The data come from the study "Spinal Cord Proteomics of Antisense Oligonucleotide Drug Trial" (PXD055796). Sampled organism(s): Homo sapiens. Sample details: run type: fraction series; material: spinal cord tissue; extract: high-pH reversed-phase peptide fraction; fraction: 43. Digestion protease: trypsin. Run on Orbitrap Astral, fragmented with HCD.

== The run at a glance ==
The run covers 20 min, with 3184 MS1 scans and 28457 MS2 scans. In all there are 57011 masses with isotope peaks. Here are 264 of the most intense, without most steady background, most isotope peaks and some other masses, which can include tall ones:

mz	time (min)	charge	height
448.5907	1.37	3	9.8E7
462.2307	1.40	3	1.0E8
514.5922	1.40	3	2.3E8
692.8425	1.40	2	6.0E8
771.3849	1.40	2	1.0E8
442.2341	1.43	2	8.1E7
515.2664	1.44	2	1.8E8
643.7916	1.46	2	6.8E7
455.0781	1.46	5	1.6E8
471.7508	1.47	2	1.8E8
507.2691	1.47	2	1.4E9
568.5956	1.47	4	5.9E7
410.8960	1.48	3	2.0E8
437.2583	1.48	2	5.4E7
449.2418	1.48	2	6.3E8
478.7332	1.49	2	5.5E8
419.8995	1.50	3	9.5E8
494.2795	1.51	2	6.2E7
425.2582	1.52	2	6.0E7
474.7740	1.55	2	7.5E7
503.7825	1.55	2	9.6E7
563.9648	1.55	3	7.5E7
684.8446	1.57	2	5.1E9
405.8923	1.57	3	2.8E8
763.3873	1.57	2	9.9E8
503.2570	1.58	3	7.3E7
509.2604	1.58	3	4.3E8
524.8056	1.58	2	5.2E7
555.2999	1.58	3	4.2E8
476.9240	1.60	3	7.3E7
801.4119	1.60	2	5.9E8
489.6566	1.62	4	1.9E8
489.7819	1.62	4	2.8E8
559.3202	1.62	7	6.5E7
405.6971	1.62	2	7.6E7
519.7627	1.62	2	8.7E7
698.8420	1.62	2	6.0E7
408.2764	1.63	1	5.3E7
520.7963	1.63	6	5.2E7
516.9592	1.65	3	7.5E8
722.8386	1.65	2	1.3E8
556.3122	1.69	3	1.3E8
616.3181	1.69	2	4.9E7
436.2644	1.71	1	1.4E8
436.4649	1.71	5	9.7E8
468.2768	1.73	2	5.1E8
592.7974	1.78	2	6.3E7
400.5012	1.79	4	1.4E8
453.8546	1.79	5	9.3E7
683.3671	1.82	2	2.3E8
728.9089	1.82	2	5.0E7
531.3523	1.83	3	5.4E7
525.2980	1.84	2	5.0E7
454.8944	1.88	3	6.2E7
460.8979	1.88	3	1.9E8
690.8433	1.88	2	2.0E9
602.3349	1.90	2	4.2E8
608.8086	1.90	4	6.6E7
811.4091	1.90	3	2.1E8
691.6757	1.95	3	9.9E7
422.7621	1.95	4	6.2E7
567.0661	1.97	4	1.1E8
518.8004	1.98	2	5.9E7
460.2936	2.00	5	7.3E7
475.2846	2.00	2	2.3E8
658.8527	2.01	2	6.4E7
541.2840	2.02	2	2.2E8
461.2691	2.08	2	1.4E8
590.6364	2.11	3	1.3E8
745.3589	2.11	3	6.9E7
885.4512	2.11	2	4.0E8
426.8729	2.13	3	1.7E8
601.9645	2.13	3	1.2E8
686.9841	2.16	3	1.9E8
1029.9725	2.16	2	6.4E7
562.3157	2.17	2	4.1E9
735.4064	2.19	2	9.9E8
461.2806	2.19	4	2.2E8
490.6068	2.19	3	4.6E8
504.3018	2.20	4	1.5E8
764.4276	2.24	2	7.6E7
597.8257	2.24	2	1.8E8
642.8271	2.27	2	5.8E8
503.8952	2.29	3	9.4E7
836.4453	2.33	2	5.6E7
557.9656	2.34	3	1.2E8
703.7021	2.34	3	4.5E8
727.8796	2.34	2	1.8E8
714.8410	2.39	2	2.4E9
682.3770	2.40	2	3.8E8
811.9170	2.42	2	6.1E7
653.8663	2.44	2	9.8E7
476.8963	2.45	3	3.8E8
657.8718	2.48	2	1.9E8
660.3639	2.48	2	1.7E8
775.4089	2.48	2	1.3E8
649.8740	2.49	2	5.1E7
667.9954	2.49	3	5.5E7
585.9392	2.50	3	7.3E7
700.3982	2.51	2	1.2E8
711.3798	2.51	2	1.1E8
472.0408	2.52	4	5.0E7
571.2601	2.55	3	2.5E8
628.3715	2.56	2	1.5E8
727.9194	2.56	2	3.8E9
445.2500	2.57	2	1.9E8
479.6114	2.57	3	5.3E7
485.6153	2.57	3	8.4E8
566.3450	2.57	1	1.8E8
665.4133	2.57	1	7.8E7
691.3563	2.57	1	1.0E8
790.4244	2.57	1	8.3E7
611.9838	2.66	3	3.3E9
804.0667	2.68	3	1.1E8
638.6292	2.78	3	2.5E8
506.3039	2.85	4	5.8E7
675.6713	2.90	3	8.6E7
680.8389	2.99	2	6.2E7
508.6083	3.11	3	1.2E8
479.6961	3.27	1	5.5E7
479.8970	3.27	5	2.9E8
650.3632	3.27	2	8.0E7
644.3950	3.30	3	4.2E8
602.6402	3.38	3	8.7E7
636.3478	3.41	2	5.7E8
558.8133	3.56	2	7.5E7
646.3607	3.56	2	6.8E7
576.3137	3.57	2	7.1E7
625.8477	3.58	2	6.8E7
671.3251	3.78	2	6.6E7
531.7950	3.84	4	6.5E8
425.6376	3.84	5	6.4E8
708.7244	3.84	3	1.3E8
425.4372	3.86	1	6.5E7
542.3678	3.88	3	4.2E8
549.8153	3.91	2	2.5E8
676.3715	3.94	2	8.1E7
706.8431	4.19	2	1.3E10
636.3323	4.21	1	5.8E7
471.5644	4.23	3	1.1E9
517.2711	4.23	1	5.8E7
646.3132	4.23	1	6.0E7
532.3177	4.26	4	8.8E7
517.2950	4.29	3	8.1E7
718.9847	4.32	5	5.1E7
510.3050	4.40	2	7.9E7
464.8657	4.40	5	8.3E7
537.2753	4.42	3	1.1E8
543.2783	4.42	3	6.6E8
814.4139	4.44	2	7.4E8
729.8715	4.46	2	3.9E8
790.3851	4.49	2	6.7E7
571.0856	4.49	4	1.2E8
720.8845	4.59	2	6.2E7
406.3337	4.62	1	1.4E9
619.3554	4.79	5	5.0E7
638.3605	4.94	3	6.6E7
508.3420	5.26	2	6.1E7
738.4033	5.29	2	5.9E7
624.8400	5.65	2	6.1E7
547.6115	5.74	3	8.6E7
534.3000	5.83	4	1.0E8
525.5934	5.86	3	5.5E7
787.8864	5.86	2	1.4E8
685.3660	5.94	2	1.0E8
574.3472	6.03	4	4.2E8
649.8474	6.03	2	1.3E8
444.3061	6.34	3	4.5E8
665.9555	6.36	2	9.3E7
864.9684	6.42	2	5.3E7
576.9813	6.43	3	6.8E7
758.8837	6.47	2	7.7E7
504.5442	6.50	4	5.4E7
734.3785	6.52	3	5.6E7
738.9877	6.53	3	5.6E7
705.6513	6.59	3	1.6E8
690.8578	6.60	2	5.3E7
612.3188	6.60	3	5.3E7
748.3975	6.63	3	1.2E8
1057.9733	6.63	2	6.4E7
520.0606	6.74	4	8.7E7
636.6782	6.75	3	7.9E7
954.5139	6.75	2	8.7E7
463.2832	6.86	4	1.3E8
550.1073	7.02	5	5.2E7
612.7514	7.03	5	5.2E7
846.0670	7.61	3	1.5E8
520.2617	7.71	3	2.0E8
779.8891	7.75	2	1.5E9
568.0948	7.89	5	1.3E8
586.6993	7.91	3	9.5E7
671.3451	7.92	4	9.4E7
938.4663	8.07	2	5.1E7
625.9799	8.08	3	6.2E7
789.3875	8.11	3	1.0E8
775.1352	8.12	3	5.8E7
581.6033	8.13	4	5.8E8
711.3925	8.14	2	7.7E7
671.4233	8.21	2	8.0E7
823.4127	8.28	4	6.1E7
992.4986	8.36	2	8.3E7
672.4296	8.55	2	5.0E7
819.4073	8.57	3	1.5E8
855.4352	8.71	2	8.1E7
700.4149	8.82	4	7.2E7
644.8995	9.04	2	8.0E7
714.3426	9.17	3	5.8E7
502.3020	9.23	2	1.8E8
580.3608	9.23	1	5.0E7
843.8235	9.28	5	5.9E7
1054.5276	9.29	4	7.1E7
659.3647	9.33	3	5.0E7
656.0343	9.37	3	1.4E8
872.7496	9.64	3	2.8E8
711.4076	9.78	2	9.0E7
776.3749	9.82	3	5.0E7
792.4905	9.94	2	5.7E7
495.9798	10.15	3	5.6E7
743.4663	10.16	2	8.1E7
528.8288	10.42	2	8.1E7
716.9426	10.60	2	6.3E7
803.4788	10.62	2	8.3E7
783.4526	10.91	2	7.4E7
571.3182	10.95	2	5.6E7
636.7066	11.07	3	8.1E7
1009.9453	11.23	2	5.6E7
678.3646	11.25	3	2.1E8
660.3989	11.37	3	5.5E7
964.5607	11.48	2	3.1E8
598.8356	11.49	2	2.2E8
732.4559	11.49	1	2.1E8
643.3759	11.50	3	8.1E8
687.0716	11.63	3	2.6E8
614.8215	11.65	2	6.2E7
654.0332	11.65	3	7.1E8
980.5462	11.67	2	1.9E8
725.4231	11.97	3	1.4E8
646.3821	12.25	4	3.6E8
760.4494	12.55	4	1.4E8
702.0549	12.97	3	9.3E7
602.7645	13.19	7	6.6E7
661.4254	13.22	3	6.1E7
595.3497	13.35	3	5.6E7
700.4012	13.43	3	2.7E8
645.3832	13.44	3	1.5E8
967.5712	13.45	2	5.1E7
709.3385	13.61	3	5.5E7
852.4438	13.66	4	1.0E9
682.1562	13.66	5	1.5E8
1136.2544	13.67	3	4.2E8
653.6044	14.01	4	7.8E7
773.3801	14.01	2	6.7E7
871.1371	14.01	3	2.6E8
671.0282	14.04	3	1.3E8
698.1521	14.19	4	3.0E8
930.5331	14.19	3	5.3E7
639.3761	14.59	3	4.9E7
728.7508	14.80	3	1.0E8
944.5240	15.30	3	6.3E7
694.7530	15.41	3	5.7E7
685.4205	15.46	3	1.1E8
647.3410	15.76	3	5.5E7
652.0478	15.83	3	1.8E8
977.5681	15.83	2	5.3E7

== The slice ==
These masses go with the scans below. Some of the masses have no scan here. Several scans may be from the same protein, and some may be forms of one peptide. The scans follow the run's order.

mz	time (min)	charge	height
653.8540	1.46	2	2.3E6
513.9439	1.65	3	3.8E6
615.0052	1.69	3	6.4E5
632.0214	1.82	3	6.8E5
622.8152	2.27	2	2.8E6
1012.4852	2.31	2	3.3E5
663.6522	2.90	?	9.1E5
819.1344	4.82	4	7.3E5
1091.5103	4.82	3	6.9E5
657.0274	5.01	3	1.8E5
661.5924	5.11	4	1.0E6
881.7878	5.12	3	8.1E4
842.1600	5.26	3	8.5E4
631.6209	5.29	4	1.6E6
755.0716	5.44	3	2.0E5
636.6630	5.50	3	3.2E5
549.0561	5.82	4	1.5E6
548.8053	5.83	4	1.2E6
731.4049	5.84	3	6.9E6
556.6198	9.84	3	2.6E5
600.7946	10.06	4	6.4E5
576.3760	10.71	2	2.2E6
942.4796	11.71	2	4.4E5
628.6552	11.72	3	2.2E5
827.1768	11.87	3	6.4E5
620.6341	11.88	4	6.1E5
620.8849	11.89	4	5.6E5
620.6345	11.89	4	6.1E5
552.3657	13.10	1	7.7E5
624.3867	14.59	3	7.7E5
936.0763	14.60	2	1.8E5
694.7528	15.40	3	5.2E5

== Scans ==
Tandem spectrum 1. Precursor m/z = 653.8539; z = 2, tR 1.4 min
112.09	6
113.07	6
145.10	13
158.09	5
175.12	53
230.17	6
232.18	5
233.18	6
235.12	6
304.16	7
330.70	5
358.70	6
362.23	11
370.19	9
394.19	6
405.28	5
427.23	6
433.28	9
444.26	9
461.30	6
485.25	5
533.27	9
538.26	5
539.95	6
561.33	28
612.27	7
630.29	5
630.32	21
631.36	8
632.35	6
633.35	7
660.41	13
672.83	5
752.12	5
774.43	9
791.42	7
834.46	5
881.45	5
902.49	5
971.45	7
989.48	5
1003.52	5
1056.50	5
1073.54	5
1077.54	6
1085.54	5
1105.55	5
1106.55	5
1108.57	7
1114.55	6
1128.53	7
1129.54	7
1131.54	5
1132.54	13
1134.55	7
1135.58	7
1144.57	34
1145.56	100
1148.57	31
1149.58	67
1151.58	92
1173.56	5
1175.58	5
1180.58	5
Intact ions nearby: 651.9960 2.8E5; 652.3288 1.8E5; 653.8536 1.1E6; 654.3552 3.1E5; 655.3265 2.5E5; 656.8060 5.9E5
Match: [TMTpro]-GAQVNQTER 99%
Marked peaks: Imm-R-NH3 112.09, y(1)-NH3 158.09, y(1) 175.12, y(2) 304.16, b(1) 362.23, a(2) 405.28, b(2) 433.28, y(4) 533.27, b(3) 561.33, y(5)-NH3 630.29, b(4) 660.41, b(5) 774.43, b(6) 902.49

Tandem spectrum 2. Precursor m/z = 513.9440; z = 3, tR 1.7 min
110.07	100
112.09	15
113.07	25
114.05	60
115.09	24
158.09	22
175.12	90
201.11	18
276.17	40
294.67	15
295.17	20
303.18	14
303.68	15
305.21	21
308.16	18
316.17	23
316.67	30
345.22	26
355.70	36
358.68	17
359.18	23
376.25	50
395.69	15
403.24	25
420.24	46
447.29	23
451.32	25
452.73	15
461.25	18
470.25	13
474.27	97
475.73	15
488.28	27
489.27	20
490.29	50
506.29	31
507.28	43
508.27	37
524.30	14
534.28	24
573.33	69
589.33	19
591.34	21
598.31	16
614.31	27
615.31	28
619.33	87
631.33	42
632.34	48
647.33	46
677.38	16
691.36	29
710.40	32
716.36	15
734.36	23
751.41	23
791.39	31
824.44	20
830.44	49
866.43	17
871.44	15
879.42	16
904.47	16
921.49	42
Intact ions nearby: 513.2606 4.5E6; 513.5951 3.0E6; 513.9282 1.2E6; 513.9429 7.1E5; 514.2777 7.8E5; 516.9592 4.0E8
Match: [TMTpro]-ANEPNHVELGR 99%
Marked peaks: Imm-H 110.07, Imm-R-NH3 112.09, y(1)-NH3 158.09, y(1) 175.12, cleaved tag 305.21, y(3) 345.22, y(6)^2 355.70, b(1) 376.25, y(8)-NH3^2 452.73, y(8)^2 461.25, y(4) 474.27, b(6)-NH3^2 475.73, b(2) 490.29, p-NH3^3 508.27, y(5) 573.33, a(3) 591.34, b(8)^2 598.31, b(3) 619.33, y(6) 710.40, y(7) 824.44, b(5) 830.44, y(8)-NH3 904.47, y(8) 921.49

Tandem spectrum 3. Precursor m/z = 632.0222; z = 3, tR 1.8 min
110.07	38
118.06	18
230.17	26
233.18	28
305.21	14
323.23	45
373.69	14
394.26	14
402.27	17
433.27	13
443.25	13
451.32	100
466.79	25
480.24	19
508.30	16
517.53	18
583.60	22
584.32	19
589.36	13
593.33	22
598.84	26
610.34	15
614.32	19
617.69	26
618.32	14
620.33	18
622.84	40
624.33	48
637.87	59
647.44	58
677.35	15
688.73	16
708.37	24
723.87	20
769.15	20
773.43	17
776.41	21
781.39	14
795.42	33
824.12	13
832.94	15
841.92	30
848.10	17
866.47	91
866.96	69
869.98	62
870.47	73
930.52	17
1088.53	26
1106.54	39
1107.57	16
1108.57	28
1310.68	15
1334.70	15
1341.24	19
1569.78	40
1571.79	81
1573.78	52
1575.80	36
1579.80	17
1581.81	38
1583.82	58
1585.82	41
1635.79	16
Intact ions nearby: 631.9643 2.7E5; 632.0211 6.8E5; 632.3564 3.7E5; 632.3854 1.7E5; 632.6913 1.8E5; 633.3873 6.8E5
Match: [TMTpro]-GEEGVGEERPVK[TMTpro] 99%
Marked peaks: cleaved tag 305.21, y(4)^2 402.27, y(1) 451.32, y(5)^2 466.79, y(9)^2 637.87, y(3) 647.44, b(4) 677.35, b(5) 776.41

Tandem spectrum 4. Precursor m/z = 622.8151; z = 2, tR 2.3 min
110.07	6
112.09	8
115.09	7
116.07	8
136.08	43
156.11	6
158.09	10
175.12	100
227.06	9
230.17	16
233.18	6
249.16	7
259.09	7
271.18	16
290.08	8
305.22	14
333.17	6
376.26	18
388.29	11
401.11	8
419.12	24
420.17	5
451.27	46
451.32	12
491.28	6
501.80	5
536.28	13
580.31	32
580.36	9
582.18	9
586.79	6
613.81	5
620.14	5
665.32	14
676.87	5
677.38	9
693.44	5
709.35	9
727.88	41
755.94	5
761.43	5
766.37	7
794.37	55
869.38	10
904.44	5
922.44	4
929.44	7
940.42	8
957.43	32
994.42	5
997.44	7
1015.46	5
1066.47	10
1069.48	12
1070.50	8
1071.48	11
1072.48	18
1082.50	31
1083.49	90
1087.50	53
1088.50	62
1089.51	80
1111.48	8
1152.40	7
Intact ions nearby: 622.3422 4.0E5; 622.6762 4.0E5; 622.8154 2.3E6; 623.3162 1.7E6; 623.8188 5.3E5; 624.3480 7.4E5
Match: [TMTpro]-AC[Carbamidomethyl]EEYLR 99%
Marked peaks: Imm-R-NH3 112.09, Imm-Y 136.08, y(1)-NH3 158.09, y(1) 175.12, y(2)-NH3 271.18, b(1) 376.26, internal C[Carbamidomethyl]EE-H2O 401.11, internal C[Carbamidomethyl]EE 419.12, y(3) 451.27, b(2) 536.28, y(4) 580.31, internal C[Carbamidomethyl]EEY 582.18, p-H2O^2 613.81, b(3) 665.32, y(5) 709.35, a(4) 766.37, b(4) 794.37, y(6) 869.38, b(5) 957.43, b(6) 1070.50

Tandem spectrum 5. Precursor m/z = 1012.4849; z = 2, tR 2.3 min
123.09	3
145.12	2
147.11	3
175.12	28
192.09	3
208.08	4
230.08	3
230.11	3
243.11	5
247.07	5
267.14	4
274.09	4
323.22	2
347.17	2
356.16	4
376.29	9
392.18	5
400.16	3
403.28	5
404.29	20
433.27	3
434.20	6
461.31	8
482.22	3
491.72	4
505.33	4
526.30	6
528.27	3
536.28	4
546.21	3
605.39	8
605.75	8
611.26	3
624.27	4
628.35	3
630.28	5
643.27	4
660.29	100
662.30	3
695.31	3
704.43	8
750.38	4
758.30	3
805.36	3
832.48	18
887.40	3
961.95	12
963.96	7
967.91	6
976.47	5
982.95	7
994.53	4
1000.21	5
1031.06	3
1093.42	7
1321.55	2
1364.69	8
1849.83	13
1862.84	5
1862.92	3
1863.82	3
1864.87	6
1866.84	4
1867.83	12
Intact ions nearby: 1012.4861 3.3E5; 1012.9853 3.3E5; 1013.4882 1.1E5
Match: [TMTpro]-VTQAQVC[Carbamidomethyl]GTDPESGDR 99%
Marked peaks: y(1) 175.12, internal TQ 230.11, y(3) 347.17, a(1) 376.29, b(1) 404.29, y(4) 434.20, b(2) 505.33, y(5)-NH3 546.21, a(3) 605.39, y(6)-NH3 643.27, y(6) 660.29, b(4) 704.43, y(7)-NH3 758.30, b(5) 832.48, y(10) 1093.42, b(10) 1364.69, b(15) 1849.83

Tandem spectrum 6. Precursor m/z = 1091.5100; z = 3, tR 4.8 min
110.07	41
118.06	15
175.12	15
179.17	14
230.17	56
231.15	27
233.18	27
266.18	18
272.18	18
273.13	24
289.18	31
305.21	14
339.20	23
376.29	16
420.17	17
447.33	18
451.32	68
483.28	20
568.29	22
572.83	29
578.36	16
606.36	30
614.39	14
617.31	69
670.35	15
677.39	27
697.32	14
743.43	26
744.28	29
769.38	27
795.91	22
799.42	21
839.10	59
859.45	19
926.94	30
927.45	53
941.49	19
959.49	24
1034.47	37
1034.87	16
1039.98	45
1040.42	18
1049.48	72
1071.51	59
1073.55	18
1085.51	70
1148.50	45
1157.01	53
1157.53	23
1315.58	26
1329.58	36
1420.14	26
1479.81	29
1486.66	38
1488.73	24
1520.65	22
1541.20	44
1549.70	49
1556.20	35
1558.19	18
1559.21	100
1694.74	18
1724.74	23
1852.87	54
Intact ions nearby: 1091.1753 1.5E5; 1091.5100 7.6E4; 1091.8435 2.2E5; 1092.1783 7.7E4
Match: [TMTpro]-GLMAGGRPEGQYSEDEDTDTDEYK[TMTpro] isolated at M+1 90%
Marked peaks: cleaved tag 305.21, a(2) 447.33, y(1) 451.32, a(3) 578.36, b(3) 606.36, y(2) 614.39, b(4) 677.39, y(3) 743.43, b(13)-H2O^2 795.91, b(15)^2 926.94, y(5)-H2O 941.49, y(5) 959.49, b(17)-H2O^2 1039.98, p-NH3^3 1085.51, b(19)-NH3^2 1148.50, b(19)^2 1157.01, b(22)^2 1329.58, b(15) 1852.87

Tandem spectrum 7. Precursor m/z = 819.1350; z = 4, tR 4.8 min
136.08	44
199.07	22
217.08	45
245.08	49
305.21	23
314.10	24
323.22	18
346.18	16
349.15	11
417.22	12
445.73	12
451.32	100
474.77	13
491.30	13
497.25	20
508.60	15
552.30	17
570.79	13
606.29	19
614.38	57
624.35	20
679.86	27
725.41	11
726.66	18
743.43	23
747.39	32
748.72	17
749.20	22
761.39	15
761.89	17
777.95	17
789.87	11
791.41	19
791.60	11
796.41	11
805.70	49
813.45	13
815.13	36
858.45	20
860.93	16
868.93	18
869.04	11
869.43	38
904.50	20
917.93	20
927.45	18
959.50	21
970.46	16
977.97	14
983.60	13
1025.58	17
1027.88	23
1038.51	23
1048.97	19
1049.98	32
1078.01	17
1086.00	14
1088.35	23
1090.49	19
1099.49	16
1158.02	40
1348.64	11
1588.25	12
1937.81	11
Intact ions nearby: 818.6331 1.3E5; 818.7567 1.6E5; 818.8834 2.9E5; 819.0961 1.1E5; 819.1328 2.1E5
Match: [TMTpro]-GLMAGGRPEGQYSEDEDTDTDEYK[TMTpro] isolated at M+2 90%
Marked peaks: Imm-Y 136.08, cleaved tag 305.21, internal GQY 349.15, y(1) 451.32, y(2) 614.38, b(11)^2 679.86, y(3)-H2O 725.41, y(3) 743.43, b(12)^2 761.39, b(12)^2 iso1 761.89, b(13)-NH3^2 796.41, y(4) 858.45, b(14)-NH3^2 860.93, b(14)^2 869.43, b(15)-H2O^2 917.93, y(5) 959.50, b(17)^2 1048.97, b(18)-H2O^2 1090.49, b(18)^2 1099.49

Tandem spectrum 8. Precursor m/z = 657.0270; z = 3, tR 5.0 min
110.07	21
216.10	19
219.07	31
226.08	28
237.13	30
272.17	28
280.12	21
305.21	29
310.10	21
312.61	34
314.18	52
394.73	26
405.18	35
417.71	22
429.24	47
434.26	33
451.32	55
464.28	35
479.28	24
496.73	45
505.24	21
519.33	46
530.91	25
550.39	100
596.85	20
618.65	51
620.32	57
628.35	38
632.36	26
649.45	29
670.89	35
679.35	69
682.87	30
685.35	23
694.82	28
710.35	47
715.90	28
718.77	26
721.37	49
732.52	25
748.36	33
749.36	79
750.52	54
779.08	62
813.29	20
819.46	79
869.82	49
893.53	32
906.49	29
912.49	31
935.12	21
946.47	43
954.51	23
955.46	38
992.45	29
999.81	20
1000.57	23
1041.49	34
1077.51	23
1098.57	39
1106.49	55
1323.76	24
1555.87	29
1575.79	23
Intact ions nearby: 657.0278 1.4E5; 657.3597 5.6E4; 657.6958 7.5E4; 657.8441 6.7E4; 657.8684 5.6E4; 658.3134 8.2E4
Match: [TMTpro]-EADENENITVVK[TMTpro] 99%
Marked peaks: cleaved tag 305.21, b(1) 434.26, y(1) 451.32, y(2) 550.39, b(3) 620.32, y(3) 649.45, a(4) 721.37, b(4) 749.36, b(6) 992.45, b(7) 1106.49

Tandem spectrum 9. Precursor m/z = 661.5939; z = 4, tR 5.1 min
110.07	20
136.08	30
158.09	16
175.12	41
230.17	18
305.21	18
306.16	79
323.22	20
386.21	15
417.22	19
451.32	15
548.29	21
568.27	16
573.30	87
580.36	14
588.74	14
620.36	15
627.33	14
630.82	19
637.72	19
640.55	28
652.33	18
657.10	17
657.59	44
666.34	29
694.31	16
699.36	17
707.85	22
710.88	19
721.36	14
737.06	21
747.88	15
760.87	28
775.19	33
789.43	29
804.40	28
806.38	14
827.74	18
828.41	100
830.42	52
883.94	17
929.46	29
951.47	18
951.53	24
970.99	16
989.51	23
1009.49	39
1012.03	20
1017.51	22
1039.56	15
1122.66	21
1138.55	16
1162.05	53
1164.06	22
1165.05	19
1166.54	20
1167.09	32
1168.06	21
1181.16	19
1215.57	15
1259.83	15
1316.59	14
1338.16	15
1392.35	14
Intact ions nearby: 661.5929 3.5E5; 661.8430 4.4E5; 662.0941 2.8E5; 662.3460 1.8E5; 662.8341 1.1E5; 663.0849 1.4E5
Match: [TMTpro]-DK[TMTpro]TEDDADREAQLLEMR 99%
Marked peaks: y(1)-NH3 158.09, y(1) 175.12, cleaved tag 305.21, y(2) 306.16, y(6)-H2O^2 386.21, y(4) 548.29, y(9)^2 573.30, y(10)^2 630.82, y(11)^2 666.34, b(13)^3 699.36, b(14)^3 737.06, y(6) 789.43, b(10)-NH3^2 883.94, y(8) 989.51

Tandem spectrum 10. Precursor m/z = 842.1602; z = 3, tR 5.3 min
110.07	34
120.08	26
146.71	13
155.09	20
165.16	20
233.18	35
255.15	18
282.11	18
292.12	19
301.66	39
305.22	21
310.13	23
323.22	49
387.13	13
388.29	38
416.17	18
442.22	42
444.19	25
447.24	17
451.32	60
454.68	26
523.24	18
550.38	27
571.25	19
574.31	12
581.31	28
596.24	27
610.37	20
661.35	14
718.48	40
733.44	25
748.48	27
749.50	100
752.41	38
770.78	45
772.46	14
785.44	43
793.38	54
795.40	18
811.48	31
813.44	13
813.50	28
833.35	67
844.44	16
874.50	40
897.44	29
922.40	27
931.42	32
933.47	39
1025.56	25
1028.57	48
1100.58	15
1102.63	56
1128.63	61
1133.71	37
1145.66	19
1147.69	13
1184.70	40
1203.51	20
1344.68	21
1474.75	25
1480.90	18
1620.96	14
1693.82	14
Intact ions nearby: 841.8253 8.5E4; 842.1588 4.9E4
Match: [TMTpro]-HC[Carbamidomethyl]LQTVWNK[TMTpro]PTVK[TMTpro] isolated at M+1 70%
Marked peaks: Imm-H 110.07, b(2)^2 301.66, y(1) 451.32, y(2) 550.38, a(2) 574.31, y(4) 748.48, b(6)-H2O 1025.56, b(12)-NH3^2 1028.57, y(7) 1480.90

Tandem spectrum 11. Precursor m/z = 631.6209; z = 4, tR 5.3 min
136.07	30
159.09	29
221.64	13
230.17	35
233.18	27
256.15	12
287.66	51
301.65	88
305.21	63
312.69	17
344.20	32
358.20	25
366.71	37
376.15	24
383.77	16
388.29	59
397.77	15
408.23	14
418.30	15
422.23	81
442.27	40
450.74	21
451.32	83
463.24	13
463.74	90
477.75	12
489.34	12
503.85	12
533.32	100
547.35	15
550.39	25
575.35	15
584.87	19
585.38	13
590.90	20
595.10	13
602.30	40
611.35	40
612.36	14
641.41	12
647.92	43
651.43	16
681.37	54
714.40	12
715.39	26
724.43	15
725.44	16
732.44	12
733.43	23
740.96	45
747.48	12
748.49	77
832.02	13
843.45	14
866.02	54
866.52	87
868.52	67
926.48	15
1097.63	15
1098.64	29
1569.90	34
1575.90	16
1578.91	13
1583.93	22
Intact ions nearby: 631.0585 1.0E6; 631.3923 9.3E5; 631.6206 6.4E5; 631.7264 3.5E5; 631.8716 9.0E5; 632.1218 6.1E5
Match: [TMTpro]-HC[Carbamidomethyl]LQTVWNK[TMTpro]PTVK[TMTpro] 99%
Marked peaks: Imm-W 159.09, b(1)^2 221.64, b(2)^2 301.65, cleaved tag 305.21, b(3)^2 358.20, b(4)^2 422.23, b(1) 442.27, y(1) 451.32, b(5)-H2O^2 463.74, y(2) 550.39, y(5)^2 590.90, b(2) 602.30, y(6)^2 647.92, y(3) 651.43, b(3) 715.39, y(7)-NH3^2 732.44, internal WNK[TMTpro] 733.43, y(7)^2 740.96, y(4) 748.49, y(9)-H2O^2 832.02, b(4) 843.45, b(5)-H2O 926.48

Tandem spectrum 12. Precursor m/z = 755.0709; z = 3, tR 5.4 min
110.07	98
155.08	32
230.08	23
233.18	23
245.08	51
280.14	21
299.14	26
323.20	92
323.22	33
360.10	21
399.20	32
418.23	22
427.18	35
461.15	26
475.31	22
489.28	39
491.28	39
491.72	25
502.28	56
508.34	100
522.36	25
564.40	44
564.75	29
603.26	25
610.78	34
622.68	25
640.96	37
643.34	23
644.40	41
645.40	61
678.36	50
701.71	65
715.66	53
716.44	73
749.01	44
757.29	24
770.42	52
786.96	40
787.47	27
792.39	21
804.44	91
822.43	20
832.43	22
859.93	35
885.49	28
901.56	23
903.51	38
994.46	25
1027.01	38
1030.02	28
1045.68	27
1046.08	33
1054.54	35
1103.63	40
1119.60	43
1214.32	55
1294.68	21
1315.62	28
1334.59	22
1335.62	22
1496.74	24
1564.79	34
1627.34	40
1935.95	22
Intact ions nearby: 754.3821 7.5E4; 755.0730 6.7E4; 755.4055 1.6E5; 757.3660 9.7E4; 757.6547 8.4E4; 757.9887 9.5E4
Match: [TMTpro]-QLEEVTDEDIAAHGK[TMTpro] 99%
Marked peaks: Imm-H 110.07, internal AAH 280.14, y(3)^2 323.20, internal DED 360.10, internal TDED 461.15, y(2) 508.34, y(3) 645.40, y(4) 716.44, y(5) 787.47, b(4) 804.44, b(5)-H2O 885.49, b(5) 903.51

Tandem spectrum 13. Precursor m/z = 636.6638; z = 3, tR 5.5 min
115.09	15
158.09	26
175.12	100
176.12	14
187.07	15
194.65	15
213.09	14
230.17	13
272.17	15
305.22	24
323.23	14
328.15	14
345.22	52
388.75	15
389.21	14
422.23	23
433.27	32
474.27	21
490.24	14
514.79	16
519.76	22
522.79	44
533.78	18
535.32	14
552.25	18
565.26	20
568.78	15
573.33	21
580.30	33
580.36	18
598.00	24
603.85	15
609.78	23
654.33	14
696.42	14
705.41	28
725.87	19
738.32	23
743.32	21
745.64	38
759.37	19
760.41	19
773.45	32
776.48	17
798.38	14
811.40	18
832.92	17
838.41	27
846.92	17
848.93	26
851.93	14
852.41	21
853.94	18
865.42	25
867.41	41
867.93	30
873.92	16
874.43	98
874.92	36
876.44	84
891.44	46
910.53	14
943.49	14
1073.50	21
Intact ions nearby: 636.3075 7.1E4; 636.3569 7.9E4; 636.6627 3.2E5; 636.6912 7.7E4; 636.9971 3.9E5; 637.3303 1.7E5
Match: [TMTpro]-WEEDRDTVVEGLR 99%
Marked peaks: y(1)-NH3 158.09, y(1) 175.12, y(3) 345.22, y(4) 474.27, y(9)^2 522.79, y(5) 573.33, y(10)^2 580.30, b(7)-H2O^2 609.78, y(7) 773.45

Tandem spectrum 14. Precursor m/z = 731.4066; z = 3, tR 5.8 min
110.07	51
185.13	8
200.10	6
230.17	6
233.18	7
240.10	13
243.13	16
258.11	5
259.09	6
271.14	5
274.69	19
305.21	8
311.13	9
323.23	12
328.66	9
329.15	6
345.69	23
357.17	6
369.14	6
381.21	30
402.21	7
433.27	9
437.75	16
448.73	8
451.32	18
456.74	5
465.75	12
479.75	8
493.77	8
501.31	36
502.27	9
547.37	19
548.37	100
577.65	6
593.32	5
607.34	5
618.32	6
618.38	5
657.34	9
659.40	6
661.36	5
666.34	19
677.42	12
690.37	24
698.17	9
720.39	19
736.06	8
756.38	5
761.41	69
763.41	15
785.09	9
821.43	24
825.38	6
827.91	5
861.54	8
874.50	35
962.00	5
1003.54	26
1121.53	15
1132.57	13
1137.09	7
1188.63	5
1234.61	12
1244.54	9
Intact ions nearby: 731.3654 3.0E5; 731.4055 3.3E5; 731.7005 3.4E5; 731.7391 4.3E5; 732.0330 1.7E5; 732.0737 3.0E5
Match: [TMTpro]-QQEALEEQAALEPK[TMTpro] 99%
Marked peaks: internal QAA 271.14, y(2)^2 274.69, cleaved tag 305.21, internal QEA-H2O 311.13, internal QEA 329.15, b(1) 433.27, y(1) 451.32, y(2) 548.37, y(3)-H2O 659.40, y(3) 677.42, b(3) 690.37, b(4) 761.41, y(5) 861.54, b(5) 874.50, b(6) 1003.54, b(7) 1132.57

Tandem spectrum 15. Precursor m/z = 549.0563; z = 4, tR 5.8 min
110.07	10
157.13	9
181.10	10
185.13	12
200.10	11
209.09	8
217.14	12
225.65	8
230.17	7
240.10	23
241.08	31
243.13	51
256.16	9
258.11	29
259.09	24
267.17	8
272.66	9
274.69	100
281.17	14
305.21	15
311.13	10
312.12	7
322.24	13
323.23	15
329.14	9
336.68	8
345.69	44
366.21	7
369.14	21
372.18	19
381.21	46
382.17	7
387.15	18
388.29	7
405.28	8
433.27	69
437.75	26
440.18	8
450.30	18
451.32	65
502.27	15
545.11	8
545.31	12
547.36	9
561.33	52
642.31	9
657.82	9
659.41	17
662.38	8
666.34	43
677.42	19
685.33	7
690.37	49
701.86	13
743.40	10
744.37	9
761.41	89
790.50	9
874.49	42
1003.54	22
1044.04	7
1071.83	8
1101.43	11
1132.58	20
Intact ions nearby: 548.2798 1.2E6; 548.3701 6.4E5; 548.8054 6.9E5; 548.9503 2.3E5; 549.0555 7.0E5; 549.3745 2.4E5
Match: [TMTpro]-QQEALEEQAALEPK[TMTpro] isolated at M+1 99%
Marked peaks: internal AL-CO 157.13, internal AL 185.13, internal QA 200.10, internal QE-H2O 240.10, internal EE-H2O 241.08, internal LE 243.13, internal AAL 256.16, internal QE 258.11, internal EE 259.09, y(2)^2 274.69, cleaved tag 305.21, internal QEA-H2O 311.13, internal QEA 329.14, internal EEQ-H2O 369.14, internal LEE 372.18, internal EEQ 387.15, a(1) 405.28, b(1) 433.27, y(1) 451.32, b(2) 561.33, y(3)-H2O 659.41, a(3) 662.38, y(3) 677.42, b(3) 690.37, b(4)-H2O 743.40, b(4) 761.41, y(4) 790.50, b(5) 874.49, b(6) 1003.54, b(7) 1132.58

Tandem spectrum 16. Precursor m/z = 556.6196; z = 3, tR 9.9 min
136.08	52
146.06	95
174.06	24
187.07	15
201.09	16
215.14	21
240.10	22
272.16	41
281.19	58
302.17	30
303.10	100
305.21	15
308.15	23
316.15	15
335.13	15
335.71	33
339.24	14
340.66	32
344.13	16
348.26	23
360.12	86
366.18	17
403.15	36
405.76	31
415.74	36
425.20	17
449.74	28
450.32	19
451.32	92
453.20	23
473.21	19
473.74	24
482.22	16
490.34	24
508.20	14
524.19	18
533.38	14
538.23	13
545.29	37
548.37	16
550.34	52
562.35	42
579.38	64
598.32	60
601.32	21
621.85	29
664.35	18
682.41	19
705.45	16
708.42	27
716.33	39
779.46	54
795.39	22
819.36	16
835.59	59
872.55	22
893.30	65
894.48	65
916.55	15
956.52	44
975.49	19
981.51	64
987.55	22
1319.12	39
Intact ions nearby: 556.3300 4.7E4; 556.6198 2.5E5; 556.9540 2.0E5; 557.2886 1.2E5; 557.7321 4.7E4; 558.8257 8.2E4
Match: [Acetyl]-MEGLTLSDAEQK[TMTpro] 99%
Marked peaks: a(1) 146.06, b(1) 174.06, internal GLT 272.16, internal TLS 302.17, b(2) 303.10, cleaved tag 305.21, internal LSD 316.15, b(3) 360.12, y(1) 451.32, b(4) 473.21, y(2)-NH3 562.35, y(2) 579.38, y(8)^2 598.32, y(3) 708.42, y(4) 779.46, y(5) 894.48, y(6) 981.51

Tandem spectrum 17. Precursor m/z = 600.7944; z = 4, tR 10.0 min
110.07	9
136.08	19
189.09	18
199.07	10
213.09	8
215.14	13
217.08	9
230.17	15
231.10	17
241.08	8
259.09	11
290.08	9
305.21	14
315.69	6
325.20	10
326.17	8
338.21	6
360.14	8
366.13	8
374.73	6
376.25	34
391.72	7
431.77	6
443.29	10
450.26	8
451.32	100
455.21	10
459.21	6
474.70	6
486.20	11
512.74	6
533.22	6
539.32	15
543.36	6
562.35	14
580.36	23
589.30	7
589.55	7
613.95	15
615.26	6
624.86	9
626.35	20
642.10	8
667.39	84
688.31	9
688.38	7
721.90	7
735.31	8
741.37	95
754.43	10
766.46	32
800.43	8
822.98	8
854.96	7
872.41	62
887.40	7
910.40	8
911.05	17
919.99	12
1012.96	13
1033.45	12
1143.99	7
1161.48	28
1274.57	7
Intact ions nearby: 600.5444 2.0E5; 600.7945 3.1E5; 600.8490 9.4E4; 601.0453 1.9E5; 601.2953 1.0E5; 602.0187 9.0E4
Match: [TMTpro]-AYSDMC[Carbamidomethyl]ELTEEVSEK[TMTpro] isolated at M+1 99%
Marked peaks: Imm-Y 136.08, internal SE-CO 189.09, internal SE-H2O 199.07, internal TE-H2O 213.09, internal LT 215.14, internal SE 217.08, internal TE 231.10, internal EE-H2O 241.08, internal EE 259.09, internal C[Carbamidomethyl]E 290.08, cleaved tag 305.21, y(3)-H2O^2 325.20, internal TEE 360.14, internal YSD 366.13, y(4)-H2O^2 374.73, b(1) 376.25, y(1) 451.32, internal TEEV 459.21, b(2) 539.32, y(2)-H2O 562.35, y(2) 580.36, b(3) 626.35, y(3) 667.39, b(4) 741.37, y(4) 766.46, b(5) 872.41, b(7) 1161.48, b(8) 1274.57

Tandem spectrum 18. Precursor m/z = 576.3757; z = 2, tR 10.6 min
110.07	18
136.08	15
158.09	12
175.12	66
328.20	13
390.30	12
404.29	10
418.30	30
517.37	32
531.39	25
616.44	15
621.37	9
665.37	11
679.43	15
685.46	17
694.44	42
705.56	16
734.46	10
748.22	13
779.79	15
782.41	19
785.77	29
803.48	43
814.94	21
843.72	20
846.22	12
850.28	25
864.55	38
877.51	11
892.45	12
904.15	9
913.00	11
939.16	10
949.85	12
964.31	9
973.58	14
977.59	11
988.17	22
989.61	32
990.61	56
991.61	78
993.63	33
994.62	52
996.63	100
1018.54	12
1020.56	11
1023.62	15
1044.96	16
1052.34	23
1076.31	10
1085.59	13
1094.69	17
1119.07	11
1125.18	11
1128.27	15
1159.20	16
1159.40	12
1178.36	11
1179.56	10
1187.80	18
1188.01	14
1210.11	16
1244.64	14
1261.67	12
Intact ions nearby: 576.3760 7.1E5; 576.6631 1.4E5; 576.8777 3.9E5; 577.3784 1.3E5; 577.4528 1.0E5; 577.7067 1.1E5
Match: [TMTpro]-LLYLGIR 90%
Marked peaks: Imm-Y 136.08, y(1)-NH3 158.09, y(1) 175.12, y(3)-NH3 328.20, a(1) 390.30, b(1) 418.30, b(2) 531.39, y(5) 621.37, b(3) 694.44, y(6) 734.46, b(5) 864.55

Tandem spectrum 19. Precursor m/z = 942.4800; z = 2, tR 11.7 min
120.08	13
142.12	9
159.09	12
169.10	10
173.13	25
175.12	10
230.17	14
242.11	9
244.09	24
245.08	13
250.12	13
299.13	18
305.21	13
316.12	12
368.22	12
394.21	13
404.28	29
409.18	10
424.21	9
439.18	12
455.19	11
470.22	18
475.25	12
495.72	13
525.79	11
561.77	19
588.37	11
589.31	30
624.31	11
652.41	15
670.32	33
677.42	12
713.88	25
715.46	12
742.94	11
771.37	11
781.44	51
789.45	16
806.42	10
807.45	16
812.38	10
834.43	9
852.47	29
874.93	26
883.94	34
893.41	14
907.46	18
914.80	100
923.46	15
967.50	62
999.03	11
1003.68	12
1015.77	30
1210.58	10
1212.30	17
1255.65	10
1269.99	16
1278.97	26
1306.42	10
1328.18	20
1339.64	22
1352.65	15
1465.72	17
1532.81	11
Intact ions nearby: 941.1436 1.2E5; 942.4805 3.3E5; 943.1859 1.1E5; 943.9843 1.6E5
Match: [TMTpro]-VTFEADENENITVV 99%
Marked peaks: Imm-F 120.08, cleaved tag 305.21, internal EAD 316.12, b(1) 404.28, b(3) 652.41, b(4) 781.44, b(5) 852.47, b(6) 967.50, b(8) 1210.58, b(9) 1339.64

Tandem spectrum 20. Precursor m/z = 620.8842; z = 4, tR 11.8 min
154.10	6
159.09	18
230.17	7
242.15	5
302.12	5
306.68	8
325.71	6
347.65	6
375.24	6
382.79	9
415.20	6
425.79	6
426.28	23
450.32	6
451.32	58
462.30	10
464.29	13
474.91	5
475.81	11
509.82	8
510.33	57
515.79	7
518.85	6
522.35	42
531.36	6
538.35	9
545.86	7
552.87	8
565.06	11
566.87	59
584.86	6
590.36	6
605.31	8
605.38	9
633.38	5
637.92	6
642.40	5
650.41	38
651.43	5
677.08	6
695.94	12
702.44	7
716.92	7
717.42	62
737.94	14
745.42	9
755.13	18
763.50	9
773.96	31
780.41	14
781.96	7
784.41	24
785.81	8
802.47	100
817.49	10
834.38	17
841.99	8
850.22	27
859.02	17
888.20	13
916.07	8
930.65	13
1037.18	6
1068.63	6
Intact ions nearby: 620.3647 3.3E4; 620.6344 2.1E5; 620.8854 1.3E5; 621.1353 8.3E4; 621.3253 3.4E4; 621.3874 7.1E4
Match: [TMTpro]-K[TMTpro]NPALWDLGIIQAK[TMTpro] isolated at M+1 99%
Marked peaks: Imm-W 159.09, internal IQ 242.15, y(3)^2 325.71, internal LWD 415.20, b(2)^2 426.28, y(1) 451.32, b(4)^2 510.33, y(2) 522.35, b(5)^2 566.87, y(3)-NH3 633.38, y(3) 650.41, b(7)^2 717.42, y(4) 763.50, b(8)^2 773.96, b(9)^2 802.47, b(10)^2 859.02

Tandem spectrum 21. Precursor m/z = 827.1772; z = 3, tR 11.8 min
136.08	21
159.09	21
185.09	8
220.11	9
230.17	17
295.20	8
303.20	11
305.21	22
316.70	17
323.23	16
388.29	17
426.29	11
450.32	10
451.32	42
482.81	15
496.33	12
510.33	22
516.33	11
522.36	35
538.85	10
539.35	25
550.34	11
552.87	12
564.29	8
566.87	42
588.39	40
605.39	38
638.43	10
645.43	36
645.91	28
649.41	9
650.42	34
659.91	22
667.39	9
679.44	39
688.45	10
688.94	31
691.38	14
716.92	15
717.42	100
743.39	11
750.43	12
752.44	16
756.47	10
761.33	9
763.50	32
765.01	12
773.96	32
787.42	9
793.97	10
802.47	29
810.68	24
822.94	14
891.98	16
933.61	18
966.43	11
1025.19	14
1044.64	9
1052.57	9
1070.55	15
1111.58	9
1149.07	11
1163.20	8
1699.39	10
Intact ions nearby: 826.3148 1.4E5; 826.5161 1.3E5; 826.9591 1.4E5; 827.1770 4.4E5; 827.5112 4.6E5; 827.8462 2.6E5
Match: [TMTpro]-K[TMTpro]NPALWDLGIIQAK[TMTpro] 99%
Marked peaks: Imm-W 159.09, cleaved tag 305.21, b(2)^2 426.29, y(1) 451.32, b(4)^2 510.33, y(2) 522.36, b(5)^2 566.87, y(3) 650.42, b(6)^2 659.91, b(7)^2 717.42, y(4) 763.50, b(8)^2 773.96, b(9)-NH3^2 793.97, b(9)^2 802.47, y(6) 933.61

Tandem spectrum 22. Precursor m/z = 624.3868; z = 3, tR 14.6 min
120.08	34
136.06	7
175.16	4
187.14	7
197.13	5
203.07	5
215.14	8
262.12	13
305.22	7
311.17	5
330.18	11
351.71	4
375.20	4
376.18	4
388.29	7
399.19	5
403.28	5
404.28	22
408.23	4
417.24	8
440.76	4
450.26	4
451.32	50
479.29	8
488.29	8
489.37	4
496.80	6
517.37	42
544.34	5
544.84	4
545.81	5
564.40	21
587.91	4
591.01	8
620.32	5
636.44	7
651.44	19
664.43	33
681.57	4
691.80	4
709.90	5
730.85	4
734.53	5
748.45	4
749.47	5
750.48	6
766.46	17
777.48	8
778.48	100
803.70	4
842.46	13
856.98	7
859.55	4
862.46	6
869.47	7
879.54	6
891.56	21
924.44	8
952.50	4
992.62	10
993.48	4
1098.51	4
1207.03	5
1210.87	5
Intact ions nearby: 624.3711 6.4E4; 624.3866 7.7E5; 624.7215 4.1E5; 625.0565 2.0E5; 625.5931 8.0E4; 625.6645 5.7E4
Match: [TMTpro]-VLFNITLDSIK[TMTpro] 99%
Marked peaks: Imm-F 120.08, internal IT-CO 187.14, internal IT-H2O 197.13, internal DS 203.07, internal IT 215.14, internal FN 262.12, cleaved tag 305.22, b(1) 404.28, y(1) 451.32, a(2) 489.37, b(2) 517.37, y(2) 564.40, a(3) 636.44, y(3) 651.44, b(3) 664.43, y(4)-H2O 748.45, a(4) 750.48, y(4) 766.46, b(4) 778.48, y(5) 879.54, b(5) 891.56, b(6) 992.62

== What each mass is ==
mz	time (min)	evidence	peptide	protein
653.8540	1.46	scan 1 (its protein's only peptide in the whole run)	[TMTpro]-GAQVNQTER	BCAR3 (rests on one peptide)
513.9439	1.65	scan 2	[TMTpro]-ANEPNHVELGR	VPS18
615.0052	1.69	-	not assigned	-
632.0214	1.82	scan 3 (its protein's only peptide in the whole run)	[TMTpro]-GEEGVGEERPVK[TMTpro]	SOWAHC (rests on one peptide)
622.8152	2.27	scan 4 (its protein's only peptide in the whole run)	[TMTpro]-AC[Carbamidomethyl]EEYLR	MROH1 (rests on one peptide)
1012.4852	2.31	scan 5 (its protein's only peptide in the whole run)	[TMTpro]-VTQAQVC[Carbamidomethyl]GTDPESGDR	SNPH (rests on one peptide)
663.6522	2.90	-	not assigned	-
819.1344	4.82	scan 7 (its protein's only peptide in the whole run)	[TMTpro]-GLMAGGRPEGQYSEDEDTDTDEYK[TMTpro] isolated at M+2	RIC8A (rests on one peptide)
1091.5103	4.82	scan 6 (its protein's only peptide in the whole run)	[TMTpro]-GLMAGGRPEGQYSEDEDTDTDEYK[TMTpro] isolated at M+1	RIC8A (rests on one peptide)
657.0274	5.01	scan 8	[TMTpro]-EADENENITVVK[TMTpro]	CHCHD3
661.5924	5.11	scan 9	[TMTpro]-DK[TMTpro]TEDDADREAQLLEMR	KIF13B
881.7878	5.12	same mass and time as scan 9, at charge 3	[TMTpro]-DK[TMTpro]TEDDADREAQLLEMR	KIF13B
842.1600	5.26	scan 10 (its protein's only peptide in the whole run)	[TMTpro]-HC[Carbamidomethyl]LQTVWNK[TMTpro]PTVK[TMTpro] isolated at M+1 (uncertain)	PSAP, if the peptide is right (rests on one peptide)
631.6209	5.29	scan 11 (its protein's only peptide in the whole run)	[TMTpro]-HC[Carbamidomethyl]LQTVWNK[TMTpro]PTVK[TMTpro]	PSAP (rests on one peptide)
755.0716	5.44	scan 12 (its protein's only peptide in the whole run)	[TMTpro]-QLEEVTDEDIAAHGK[TMTpro]	VCAN (rests on one peptide)
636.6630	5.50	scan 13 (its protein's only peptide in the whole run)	[TMTpro]-WEEDRDTVVEGLR	AGPAT3 (rests on one peptide)
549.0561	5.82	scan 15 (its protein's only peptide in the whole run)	[TMTpro]-QQEALEEQAALEPK[TMTpro] isolated at M+1	CDK5RAP3 (rests on one peptide)
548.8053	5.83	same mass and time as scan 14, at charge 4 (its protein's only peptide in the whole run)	[TMTpro]-QQEALEEQAALEPK[TMTpro]	CDK5RAP3 (rests on one peptide)
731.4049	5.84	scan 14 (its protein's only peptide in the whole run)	[TMTpro]-QQEALEEQAALEPK[TMTpro]	CDK5RAP3 (rests on one peptide)
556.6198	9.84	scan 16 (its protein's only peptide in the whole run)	[Acetyl]-MEGLTLSDAEQK[TMTpro]	REPS1 (rests on one peptide)
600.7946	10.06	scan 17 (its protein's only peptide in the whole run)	[TMTpro]-AYSDMC[Carbamidomethyl]ELTEEVSEK[TMTpro] isolated at M+1	RMDN3 (rests on one peptide)
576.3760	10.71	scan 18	[TMTpro]-LLYLGIR	OPA3
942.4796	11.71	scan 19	[TMTpro]-VTFEADENENITVV	CHCHD3
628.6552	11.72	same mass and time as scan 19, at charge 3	[TMTpro]-VTFEADENENITVV	CHCHD3
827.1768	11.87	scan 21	[TMTpro]-K[TMTpro]NPALWDLGIIQAK[TMTpro]	KIF13B
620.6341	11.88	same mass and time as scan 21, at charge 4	[TMTpro]-K[TMTpro]NPALWDLGIIQAK[TMTpro]	KIF13B
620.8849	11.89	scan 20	[TMTpro]-K[TMTpro]NPALWDLGIIQAK[TMTpro] isolated at M+1	KIF13B
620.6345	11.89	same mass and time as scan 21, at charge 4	[TMTpro]-K[TMTpro]NPALWDLGIIQAK[TMTpro]	KIF13B
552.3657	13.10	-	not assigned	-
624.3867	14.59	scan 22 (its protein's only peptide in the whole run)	[TMTpro]-VLFNITLDSIK[TMTpro]	RIC8A (rests on one peptide)
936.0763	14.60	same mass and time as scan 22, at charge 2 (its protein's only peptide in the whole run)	[TMTpro]-VLFNITLDSIK[TMTpro]	RIC8A (rests on one peptide)
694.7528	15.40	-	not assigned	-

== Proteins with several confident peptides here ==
- Scans 6, 7 and 22: 2 peptides of Chaperone Ric-8A (RIC8A, Q9NPQ8). These scans cover residues 227-237 and 424-447 of its 531 residues.
- Scans 8 and 19: 2 peptides of MICOS complex subunit MIC19 (CHCHD3, Q9NX63). These scans cover residues 10-24 of its 227 residues.
- Scans 9, 20 and 21: 2 peptides of Kinesin-like protein KIF13B (KIF13B, Q9NQT8). These scans cover residues 961-974 and 1118-1134 of its 1826 residues.